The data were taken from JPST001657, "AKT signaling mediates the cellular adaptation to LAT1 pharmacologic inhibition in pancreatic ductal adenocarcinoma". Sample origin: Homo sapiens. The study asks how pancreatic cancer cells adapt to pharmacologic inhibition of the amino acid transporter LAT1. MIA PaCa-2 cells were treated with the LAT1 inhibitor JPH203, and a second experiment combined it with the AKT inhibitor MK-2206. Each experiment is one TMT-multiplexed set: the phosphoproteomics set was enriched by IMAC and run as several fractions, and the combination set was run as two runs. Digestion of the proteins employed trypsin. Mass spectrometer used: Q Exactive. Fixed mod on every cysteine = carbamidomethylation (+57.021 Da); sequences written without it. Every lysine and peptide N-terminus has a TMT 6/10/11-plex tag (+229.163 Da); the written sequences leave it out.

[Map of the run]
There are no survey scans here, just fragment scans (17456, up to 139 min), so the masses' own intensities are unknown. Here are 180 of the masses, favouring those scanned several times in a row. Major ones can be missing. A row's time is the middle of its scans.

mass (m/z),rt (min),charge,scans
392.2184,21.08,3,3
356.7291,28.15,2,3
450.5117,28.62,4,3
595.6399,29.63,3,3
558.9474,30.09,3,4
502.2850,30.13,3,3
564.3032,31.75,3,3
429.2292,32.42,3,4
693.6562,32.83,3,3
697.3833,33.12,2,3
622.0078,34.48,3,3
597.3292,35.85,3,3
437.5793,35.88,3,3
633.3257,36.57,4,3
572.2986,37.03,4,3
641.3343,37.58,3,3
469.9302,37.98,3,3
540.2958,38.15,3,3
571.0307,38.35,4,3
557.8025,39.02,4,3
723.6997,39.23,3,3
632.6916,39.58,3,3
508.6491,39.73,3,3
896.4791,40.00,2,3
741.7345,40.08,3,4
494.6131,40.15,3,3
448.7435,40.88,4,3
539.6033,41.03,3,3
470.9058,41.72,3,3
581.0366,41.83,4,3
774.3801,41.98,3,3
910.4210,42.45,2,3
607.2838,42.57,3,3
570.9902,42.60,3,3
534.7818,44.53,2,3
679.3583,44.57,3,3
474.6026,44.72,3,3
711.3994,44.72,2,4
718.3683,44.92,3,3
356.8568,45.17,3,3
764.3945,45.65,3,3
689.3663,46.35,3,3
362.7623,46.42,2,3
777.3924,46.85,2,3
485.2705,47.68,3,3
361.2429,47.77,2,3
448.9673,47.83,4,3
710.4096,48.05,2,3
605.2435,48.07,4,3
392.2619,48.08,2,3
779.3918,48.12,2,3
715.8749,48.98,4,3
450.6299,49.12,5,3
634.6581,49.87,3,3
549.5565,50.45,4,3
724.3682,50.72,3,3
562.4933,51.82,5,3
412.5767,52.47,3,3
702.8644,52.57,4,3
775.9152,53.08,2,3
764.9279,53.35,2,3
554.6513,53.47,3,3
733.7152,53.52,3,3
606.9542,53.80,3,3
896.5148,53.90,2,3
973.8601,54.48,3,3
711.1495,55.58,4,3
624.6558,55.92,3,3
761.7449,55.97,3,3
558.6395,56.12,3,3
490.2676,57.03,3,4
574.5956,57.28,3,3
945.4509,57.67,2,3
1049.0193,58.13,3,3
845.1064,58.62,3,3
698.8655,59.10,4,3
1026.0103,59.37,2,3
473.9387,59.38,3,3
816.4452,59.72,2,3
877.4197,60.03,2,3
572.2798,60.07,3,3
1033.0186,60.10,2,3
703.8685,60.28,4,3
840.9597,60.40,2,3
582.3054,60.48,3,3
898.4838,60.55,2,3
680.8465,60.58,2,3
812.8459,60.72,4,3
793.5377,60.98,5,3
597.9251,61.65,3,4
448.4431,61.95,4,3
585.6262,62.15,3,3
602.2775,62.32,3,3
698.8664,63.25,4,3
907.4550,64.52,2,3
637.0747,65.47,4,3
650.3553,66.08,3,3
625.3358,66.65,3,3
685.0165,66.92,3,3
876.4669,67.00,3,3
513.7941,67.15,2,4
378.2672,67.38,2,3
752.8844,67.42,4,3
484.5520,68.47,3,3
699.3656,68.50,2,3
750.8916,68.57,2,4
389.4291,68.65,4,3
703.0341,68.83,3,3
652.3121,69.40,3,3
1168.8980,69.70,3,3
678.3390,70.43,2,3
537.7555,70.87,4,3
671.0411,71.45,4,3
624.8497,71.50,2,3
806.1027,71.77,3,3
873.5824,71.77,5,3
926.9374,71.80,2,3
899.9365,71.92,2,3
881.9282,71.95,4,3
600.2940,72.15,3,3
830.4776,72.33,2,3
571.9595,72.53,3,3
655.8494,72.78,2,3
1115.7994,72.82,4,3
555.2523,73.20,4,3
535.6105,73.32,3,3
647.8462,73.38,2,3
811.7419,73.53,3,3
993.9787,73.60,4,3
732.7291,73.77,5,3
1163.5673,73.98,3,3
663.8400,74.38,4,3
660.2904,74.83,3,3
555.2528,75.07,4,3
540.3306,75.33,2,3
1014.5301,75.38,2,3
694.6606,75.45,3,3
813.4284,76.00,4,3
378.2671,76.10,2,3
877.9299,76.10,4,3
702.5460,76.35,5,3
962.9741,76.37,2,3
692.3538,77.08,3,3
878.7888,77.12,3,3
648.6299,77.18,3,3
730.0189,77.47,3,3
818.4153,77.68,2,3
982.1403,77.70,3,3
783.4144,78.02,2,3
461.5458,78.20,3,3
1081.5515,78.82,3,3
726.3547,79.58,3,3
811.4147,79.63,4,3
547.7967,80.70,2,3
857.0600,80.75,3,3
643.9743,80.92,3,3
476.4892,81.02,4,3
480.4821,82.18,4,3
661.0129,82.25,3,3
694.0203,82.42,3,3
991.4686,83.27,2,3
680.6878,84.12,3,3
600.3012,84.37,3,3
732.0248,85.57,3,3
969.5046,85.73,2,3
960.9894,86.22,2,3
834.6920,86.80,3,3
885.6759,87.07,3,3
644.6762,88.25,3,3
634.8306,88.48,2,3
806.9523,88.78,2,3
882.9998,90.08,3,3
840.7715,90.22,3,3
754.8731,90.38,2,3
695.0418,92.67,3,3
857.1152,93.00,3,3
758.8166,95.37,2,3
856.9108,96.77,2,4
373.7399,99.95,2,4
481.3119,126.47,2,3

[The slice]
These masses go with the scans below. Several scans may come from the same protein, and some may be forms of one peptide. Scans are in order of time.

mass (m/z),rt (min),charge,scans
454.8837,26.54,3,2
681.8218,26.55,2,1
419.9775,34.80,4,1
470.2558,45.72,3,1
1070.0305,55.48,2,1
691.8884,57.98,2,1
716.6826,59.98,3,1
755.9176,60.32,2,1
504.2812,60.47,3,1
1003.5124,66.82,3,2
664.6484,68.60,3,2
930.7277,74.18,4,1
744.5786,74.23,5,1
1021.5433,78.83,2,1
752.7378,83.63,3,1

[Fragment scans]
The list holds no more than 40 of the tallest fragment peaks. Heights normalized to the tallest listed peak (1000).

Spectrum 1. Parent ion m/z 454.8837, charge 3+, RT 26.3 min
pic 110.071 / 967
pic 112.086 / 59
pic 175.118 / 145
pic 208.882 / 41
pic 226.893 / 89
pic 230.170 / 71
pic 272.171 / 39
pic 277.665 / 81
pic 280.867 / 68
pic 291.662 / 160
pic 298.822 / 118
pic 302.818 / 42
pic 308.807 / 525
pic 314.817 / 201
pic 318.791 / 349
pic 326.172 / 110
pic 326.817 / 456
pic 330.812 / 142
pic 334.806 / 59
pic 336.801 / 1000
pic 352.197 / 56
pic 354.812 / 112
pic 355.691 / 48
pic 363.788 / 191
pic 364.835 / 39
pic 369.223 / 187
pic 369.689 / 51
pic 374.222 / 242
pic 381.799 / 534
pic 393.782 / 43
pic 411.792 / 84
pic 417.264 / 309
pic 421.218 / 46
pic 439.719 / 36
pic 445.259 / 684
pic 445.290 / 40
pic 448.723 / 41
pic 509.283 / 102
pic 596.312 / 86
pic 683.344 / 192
Peak identities:
110.071  Imm-H
112.086  Imm-R-NH3
175.118  y1
230.170  cleaved tag
272.171  y2
291.662  b4²⁺
326.172  b5-H2O²⁺
352.197  y3-NH3
369.223  y3
369.689  b6-H2O²⁺
374.222  b2
417.264  a3
445.259  b3
448.723  b8-H3PO4²⁺
509.283  y5-H3PO4
596.312  y6-H3PO4
683.344  y7-H3PO4
Interpretation: SGAHSSAS(ph)PPR
Chance of being right: 0.40
Other contenders: SGAHSS(ph)ASPPR, 0.35; SGAHS(ph)SASPPR, 0.25
The fragments leave the site open.

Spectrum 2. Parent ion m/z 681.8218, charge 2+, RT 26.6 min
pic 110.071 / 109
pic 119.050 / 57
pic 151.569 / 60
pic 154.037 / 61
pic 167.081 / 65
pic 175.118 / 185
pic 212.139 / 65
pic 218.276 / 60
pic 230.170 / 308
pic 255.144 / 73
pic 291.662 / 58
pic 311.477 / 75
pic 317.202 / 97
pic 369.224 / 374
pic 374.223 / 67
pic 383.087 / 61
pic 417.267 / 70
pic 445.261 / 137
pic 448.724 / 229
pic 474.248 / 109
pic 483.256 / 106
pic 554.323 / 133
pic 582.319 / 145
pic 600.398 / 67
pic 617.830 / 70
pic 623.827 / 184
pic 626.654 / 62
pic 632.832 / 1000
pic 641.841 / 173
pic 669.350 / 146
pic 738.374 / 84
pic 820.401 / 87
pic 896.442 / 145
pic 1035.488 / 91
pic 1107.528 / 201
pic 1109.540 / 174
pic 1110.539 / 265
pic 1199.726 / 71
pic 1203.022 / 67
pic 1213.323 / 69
Peak identities:
110.071  Imm-H
175.118  y1
230.170  cleaved tag
255.144  y2-NH3
317.202  b1
369.224  y3
374.223  b2
417.267  a3
445.261  b3
448.724  b8-H3PO4²⁺
554.323  a4
582.319  b4
632.832  precursor-H3PO4²⁺
669.350  b5
738.374  b6-H2O
820.401  y8-H3PO4
896.442  b8-H3PO4
Interpretation: SGAHSSAS(ph)PPR
Chance of being right: 0.50
Other contenders: SGAHSS(ph)ASPPR, 0.45
The fragments leave the site open.

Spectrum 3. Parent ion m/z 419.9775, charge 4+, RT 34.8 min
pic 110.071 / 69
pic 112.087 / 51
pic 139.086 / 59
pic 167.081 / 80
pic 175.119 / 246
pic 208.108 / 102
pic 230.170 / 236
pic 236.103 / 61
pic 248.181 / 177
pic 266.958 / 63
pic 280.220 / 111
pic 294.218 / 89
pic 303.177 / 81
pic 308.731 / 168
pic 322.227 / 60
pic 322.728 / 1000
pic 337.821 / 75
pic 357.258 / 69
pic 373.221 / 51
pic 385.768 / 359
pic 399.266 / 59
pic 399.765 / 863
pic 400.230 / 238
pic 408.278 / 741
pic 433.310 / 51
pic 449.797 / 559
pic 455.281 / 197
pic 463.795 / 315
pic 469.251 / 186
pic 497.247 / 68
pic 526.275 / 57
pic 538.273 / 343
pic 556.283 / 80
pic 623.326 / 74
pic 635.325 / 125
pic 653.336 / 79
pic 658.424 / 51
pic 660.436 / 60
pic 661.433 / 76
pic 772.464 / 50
Peak identities:
112.087  Imm-R-NH3
175.119  y1
230.170  cleaved tag
294.218  b1²⁺
303.177  y2
322.728  b2²⁺
399.765  b4²⁺
400.230  y3
455.281  b5-NH3²⁺
463.795  b5²⁺
469.251  y4-H3PO4
556.283  y5-H3PO4
653.336  y6-H3PO4
Interpretation: KGPGQPSS(ph)PQR
Chance of being right: 0.95

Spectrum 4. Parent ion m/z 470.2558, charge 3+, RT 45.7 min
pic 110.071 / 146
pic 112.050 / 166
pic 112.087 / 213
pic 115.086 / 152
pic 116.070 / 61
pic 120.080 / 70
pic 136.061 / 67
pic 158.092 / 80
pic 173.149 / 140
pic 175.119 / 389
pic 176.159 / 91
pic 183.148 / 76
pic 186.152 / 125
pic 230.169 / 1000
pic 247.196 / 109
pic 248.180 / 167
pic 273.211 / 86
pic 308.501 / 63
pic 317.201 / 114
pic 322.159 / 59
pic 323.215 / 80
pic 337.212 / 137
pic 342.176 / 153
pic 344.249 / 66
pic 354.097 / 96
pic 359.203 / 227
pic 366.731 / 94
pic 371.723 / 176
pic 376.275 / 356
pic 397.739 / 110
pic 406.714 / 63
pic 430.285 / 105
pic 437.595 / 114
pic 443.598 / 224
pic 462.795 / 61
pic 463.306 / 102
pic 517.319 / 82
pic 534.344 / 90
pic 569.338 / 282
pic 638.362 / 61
Peak identities:
112.087  Imm-R-NH3
158.092  y1-NH3
175.119  y1
230.169  cleaved tag
317.201  b1
337.212  b4²⁺
342.176  y3-NH3
359.203  y3
371.723  b5-H3PO4²⁺
430.285  b2
437.595  precursor-H3PO4³⁺
517.319  b3
569.338  y5
638.362  y6-H3PO4
Interpretation: SLSRS(ph)PLPSR
Chance of being right: 0.99

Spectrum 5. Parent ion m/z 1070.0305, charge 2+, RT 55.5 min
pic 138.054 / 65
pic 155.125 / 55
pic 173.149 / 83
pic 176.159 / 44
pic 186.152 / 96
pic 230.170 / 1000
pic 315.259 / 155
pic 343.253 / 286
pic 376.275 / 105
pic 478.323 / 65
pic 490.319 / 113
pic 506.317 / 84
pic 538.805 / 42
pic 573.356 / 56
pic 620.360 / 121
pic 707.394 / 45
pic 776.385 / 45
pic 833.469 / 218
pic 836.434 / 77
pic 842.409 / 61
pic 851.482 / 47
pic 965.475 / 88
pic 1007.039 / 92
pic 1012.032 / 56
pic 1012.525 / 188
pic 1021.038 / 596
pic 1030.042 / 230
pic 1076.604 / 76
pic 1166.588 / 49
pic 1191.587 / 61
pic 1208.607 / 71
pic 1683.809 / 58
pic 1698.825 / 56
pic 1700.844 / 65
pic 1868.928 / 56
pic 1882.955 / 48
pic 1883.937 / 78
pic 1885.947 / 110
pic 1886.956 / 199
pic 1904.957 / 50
Peak identities:
230.170  cleaved tag
315.259  a1
343.253  b1
376.275  y1
478.323  a2
490.319  y2
506.317  b2
538.805  y7-H3PO4²⁺
573.356  y3-H3PO4
620.360  b3
707.394  b4
776.385  b11-H3PO4²⁺
833.469  y5-H3PO4
836.434  b5
965.475  b6
1021.038  precursor-H3PO4²⁺
1076.604  y7-H3PO4
1191.587  b8-NH3
1208.607  b8
1698.825  y12-H3PO4
Interpretation: LYNSEESRPYT(ph)NK
Chance of being right: 0.98

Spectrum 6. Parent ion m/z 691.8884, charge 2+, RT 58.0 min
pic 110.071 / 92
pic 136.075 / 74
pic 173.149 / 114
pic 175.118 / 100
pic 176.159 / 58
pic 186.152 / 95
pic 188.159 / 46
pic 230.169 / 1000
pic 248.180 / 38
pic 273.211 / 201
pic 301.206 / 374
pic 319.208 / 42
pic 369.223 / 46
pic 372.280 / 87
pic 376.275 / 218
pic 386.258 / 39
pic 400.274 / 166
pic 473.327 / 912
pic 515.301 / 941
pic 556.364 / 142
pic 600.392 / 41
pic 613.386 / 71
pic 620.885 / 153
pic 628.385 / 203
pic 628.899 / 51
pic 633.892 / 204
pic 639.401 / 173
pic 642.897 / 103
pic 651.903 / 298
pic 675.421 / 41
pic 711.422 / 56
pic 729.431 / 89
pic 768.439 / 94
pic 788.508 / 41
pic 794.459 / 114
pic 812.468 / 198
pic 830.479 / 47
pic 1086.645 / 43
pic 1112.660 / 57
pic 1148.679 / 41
Peak identities:
230.169  cleaved tag
273.211  a1
301.206  b1
372.280  a2
376.275  y1
400.274  b2
473.327  y2
515.301  b3
556.364  y3-H3PO4
600.392  a4
628.385  b4
642.897  precursor-H3PO4²⁺
711.422  b5-H2O
729.431  b5
812.468  b6-H3PO4
Interpretation: AVDITT(ph)PK
Chance of being right: 0.99

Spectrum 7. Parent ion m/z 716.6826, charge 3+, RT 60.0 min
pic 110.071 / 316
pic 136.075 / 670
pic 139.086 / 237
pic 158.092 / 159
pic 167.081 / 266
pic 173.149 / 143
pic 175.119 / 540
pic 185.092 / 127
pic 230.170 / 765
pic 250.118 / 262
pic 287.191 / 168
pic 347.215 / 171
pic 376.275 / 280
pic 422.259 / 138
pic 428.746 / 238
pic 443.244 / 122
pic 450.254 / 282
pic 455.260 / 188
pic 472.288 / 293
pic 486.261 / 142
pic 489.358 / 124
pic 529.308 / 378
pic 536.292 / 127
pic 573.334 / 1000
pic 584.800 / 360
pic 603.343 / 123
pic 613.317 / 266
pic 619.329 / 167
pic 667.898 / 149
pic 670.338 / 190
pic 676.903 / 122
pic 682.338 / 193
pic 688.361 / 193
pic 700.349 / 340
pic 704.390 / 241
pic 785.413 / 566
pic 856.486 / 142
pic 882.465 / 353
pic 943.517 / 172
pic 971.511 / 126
Peak identities:
136.075  Imm-Y
158.092  y1-NH3
167.081  PS-H2O internal
175.119  y1
185.092  PS internal
230.170  cleaved tag
455.260  y4-NH3
472.288  y4
486.261  b6²⁺
573.334  y5
584.800  b8-H3PO4²⁺
603.343  b3-NH3
688.361  y6
704.390  b4-NH3
785.413  y7
882.465  y8
943.517  a6
971.511  b6
Interpretation: RFSTYSQS(ph)PPDTPSLR
Chance of being right: 0.90

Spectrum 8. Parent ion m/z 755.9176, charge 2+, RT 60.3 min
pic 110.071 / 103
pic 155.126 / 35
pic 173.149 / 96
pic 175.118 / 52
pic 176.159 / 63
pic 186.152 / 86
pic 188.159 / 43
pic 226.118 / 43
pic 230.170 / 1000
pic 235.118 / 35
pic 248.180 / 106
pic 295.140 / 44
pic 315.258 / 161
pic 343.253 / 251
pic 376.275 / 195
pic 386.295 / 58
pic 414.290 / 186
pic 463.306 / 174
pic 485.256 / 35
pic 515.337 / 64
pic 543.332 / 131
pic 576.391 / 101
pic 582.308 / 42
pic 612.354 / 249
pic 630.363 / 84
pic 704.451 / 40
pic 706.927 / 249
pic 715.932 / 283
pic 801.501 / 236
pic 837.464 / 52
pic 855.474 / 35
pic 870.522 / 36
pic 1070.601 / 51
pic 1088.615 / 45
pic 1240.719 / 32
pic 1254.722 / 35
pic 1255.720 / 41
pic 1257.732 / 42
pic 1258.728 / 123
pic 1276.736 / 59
Peak identities:
226.118  PQ internal
230.170  cleaved tag
315.258  a1
343.253  b1
376.275  y1
386.295  a2
414.290  b2
463.306  y2
515.337  a3
543.332  b3
576.391  y3
612.354  b4-H3PO4
704.451  y4
706.927  precursor-H3PO4²⁺
801.501  y5
837.464  b6-H3PO4
870.522  y6-H3PO4
1070.601  y8-H3PO4
Interpretation: LAES(ph)PQLSK
Chance of being right: 0.99

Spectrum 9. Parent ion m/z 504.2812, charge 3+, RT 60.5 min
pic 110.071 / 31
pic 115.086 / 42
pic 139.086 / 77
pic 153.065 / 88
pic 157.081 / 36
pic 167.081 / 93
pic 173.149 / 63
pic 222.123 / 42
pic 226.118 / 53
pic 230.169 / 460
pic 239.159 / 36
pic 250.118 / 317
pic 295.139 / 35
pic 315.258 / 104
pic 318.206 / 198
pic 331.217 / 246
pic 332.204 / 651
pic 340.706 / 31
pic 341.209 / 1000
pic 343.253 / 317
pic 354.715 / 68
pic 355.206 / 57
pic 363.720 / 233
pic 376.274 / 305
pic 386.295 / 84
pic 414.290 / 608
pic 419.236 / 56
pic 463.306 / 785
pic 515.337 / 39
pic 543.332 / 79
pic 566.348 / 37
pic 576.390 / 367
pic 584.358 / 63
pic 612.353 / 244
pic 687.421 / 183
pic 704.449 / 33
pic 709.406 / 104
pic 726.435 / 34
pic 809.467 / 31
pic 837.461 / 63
The same neutral mass as scan 8, at another charge and at about the same time. Shared peaks include that scan's b1, b2, b3, y1, y2, y3 and y4.
Peak identities:
226.118  PQ internal
230.169  cleaved tag
315.258  a1
343.253  b1
376.274  y1
386.295  a2
414.290  b2
463.306  y2
515.337  a3
543.332  b3
576.390  y3
612.353  b4-H3PO4
687.421  y4-NH3
704.449  y4
709.406  b5-H3PO4
837.461  b6-H3PO4
Interpretation: LAES(ph)PQLSK
Chance of being right: 0.99

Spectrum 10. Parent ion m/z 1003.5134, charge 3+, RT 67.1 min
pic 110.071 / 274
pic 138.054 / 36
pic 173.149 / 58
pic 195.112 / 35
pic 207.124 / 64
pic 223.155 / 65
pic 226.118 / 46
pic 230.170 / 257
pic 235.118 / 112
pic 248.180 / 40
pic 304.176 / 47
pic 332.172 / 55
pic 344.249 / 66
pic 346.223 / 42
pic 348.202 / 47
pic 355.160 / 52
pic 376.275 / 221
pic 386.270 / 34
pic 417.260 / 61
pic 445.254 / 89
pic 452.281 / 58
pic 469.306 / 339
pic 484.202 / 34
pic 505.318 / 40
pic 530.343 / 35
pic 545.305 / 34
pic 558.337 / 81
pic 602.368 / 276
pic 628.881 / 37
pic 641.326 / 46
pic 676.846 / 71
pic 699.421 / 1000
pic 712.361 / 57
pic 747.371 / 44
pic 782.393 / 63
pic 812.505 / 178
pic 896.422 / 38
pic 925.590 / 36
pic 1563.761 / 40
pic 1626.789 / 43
Peak identities:
110.071  Imm-H
195.112  PP internal
207.124  PH-CO internal
226.118  PQ internal
230.170  cleaved tag
235.118  PH internal
332.172  PPH internal
348.202  PHI internal
355.160  PQE internal
376.275  y1
386.270  b1
445.254  PPHI internal
469.306  b2-H3PO4
484.202  PQEE internal
505.318  y2
558.337  PPHIL internal
602.368  y3
628.881  y9²⁺
641.326  b9-H3PO4²⁺
676.846  b10-H3PO4²⁺
699.421  y4
712.361  b11-H3PO4²⁺
747.371  b4-H2O
782.393  y19³⁺
812.505  y5
896.422  b5
925.590  y6
Interpretation: RT(ph)PTMPQEEAAACPPHILPPEK
Chance of being right: 0.98

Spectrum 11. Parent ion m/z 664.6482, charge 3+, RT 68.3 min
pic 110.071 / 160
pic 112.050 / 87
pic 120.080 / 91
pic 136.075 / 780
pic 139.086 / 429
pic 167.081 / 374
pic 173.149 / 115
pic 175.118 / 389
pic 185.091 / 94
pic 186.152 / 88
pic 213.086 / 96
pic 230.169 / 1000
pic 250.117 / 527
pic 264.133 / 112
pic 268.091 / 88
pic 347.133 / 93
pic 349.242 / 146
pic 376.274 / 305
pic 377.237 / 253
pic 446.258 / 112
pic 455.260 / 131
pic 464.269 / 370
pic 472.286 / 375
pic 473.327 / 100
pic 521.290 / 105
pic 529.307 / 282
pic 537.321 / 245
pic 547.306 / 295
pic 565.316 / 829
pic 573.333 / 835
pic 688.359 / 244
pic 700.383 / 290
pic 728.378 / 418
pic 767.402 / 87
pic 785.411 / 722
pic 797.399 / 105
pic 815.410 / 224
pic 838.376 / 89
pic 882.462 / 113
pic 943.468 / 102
Relative to scan 7, the neutral mass is about 156.10 Da lighter. The peaks in common include that scan's y1, y4, y5, y6, y7 and y8. Shifted by that mass: scan 7's b6 to 815.410 (b5 here).
Peak identities:
120.080  Imm-F
136.075  Imm-Y
167.081  PS-H2O internal
175.118  y1
185.091  PS internal
213.086  PD internal
230.169  cleaved tag
349.242  a1
377.237  b1
446.258  b2-H2O
455.260  y4-NH3
464.269  b2
472.286  y4
537.321  a3
547.306  b3-H2O
565.316  b3
573.333  y5
688.359  y6
700.383  a4
728.378  b4
767.402  y7-H2O
785.411  y7
797.399  b5-H2O
815.410  b5
882.462  y8
943.468  b6
Interpretation: FSTYSQS(ph)PPDTPSLR
Chance of being right: 0.99

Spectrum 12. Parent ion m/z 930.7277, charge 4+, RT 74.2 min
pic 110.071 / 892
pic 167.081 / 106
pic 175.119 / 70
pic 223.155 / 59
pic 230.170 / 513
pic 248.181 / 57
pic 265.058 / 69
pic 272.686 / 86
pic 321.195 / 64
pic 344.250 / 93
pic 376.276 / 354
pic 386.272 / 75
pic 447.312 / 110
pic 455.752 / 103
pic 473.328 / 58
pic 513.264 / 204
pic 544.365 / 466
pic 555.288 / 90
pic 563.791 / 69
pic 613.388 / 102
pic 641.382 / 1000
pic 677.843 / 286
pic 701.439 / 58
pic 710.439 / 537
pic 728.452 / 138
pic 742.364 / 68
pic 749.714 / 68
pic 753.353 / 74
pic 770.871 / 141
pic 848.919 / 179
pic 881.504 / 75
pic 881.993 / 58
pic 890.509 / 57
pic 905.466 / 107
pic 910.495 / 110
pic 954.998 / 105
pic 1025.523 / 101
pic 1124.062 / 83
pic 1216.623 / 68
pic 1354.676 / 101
Peak identities:
110.071  Imm-H
230.170  cleaved tag
265.058  PS(ph) internal
272.686  y3²⁺
376.276  y1
386.272  b1
447.312  y2
455.752  b6²⁺
513.264  b7²⁺
544.365  y3
563.791  b8²⁺
613.388  y4-H3PO4
677.843  b10²⁺
710.439  y5-H3PO4
742.364  b11²⁺
749.714  b19³⁺
770.871  b12²⁺
848.919  b14²⁺
905.466  b15²⁺
910.495  b6
954.998  b16²⁺
1025.523  b7
1124.062  b19²⁺
1354.676  b10
Interpretation: RPTPNDDTLDEGVGLVHSNIATEHIPS(ph)PAK selected as M+1
Chance of being right: 0.90
Other contenders: RPTPNDDTLDEGVGLVHSNIAT(ph)EHIPSPAK selected as M+1, 0.05
The fragments leave the site open.

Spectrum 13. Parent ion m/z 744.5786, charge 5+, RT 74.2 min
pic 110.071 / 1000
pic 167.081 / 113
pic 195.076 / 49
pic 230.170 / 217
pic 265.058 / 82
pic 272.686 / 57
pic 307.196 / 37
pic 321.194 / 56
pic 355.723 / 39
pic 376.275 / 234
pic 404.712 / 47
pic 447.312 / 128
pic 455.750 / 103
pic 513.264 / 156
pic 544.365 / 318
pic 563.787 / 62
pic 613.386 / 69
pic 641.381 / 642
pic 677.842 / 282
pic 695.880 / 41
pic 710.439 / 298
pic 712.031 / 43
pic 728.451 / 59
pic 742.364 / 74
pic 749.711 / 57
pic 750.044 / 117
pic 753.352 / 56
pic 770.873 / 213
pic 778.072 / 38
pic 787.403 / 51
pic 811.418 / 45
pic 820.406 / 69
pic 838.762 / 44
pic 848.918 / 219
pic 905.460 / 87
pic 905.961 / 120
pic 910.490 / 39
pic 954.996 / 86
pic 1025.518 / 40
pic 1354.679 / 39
Peak identities:
110.071  Imm-H
230.170  cleaved tag
265.058  PS(ph) internal
272.686  y3²⁺
307.196  y4-H3PO4²⁺
355.723  y5-H3PO4²⁺
376.275  y1
404.712  y5²⁺
447.312  y2
455.750  b6²⁺
513.264  b7²⁺
544.365  y3
563.787  b8²⁺
613.386  y4-H3PO4
677.842  b10²⁺
710.439  y5-H3PO4
742.364  b11²⁺
749.711  b19³⁺
750.044  b19³⁺ iso1
770.873  b12²⁺
787.403  b20³⁺
820.406  b13²⁺
848.918  b14²⁺
905.460  b15²⁺
905.961  y14²⁺
910.490  b6
954.996  b16²⁺
1025.518  b7
1354.679  b10
Interpretation: RPTPNDDTLDEGVGLVHSNIATEHIPS(ph)PAK
Chance of being right: 0.90

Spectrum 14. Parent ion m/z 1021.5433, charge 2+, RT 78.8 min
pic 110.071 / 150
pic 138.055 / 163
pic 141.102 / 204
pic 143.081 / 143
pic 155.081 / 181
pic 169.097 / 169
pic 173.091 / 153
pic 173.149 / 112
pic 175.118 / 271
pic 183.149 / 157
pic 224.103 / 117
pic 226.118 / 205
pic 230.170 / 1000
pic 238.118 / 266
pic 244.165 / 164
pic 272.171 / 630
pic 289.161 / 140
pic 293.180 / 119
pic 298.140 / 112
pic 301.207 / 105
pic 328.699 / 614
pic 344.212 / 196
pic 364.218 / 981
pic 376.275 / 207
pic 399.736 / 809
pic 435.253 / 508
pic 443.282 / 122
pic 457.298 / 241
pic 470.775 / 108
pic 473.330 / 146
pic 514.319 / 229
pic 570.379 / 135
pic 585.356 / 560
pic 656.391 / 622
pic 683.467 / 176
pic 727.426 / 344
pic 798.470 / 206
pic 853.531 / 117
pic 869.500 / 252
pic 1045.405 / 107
Peak identities:
230.170  cleaved tag
344.212  b1
376.275  y1
457.298  b2
570.379  b3
683.467  b4
853.531  b6-H3PO4
Interpretation: NLLLS(ph)TSEEQIEK
Chance of being right: 0.50
Other contenders: NLLLST(ph)SEEQIEK, 0.25; NLLLSTS(ph)EEQIEK, 0.10
The fragments leave the site open.

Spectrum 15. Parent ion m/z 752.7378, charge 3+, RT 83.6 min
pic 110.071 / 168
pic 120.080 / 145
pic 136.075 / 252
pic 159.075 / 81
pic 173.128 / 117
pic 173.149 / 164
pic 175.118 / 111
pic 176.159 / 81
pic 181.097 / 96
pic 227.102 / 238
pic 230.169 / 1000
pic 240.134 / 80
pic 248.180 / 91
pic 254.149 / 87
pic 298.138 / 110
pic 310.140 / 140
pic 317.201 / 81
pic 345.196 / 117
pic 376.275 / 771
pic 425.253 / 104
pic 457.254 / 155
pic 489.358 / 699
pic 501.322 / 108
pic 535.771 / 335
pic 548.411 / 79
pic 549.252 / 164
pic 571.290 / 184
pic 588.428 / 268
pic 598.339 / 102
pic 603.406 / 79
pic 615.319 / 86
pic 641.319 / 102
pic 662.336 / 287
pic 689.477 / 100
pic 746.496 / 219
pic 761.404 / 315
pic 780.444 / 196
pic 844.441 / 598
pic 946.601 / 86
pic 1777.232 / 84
Peak identities:
159.075  AS internal
227.102  PE internal
230.169  cleaved tag
298.138  PEA internal
317.201  a1
345.196  b1
376.275  y1
489.358  y2
549.252  b3
588.428  y3
598.339  b4-CH4SO
662.336  b4
689.477  y4
746.496  y5
761.404  b5
844.441  b6-H3PO4
Interpretation: DM(ox)GLVT(ph)PEAASLGTVIK
Chance of being right: 0.99

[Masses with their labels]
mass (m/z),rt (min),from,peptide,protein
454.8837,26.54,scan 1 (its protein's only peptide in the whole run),SGAHSSAS(ph)PPR (site uncertain),NELFE (rests on one peptide)
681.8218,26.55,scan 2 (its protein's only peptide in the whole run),SGAHSSAS(ph)PPR (site uncertain),NELFE (rests on one peptide)
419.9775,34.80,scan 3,KGPGQPSS(ph)PQR,CD2BP2
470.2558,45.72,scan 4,SLSRS(ph)PLPSR,CDK12
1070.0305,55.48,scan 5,LYNSEESRPYT(ph)NK,CDK12
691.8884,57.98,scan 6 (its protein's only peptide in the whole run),AVDITT(ph)PK,PSIP1 (rests on one peptide)
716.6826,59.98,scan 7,RFSTYSQS(ph)PPDTPSLR,RIPOR1
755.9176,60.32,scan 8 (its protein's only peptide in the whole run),LAES(ph)PQLSK,CCDC102A (rests on one peptide)
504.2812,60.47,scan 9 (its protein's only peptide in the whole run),LAES(ph)PQLSK,CCDC102A (rests on one peptide)
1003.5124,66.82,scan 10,RT(ph)PTMPQEEAAACPPHILPPEK,CDK12
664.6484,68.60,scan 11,FSTYSQS(ph)PPDTPSLR,RIPOR1
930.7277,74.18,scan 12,RPTPNDDTLDEGVGLVHSNIATEHIPS(ph)PAK selected as M+1 (site uncertain),HMGCS1
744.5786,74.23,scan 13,RPTPNDDTLDEGVGLVHSNIATEHIPS(ph)PAK,HMGCS1
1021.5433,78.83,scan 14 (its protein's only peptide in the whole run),NLLLS(ph)TSEEQIEK (site uncertain),IFNAR1 (rests on one peptide)
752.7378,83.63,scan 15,DM(ox)GLVT(ph)PEAASLGTVIK,CDK12

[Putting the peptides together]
- Scans 4, 5, 10 and 15: 4 peptides of Cyclin-dependent kinase 12 (CDK12, Q9NYV4). These scans cover residues 52-68, 341-350, 883-895 and 1243-1264 of its 1490 residues.
- Scans 7 and 11: 2 peptides of Rho family-interacting cell polarization regulator 1 (RIPOR1, Q6ZS17). These scans cover residues 344-359 of its 1223 residues.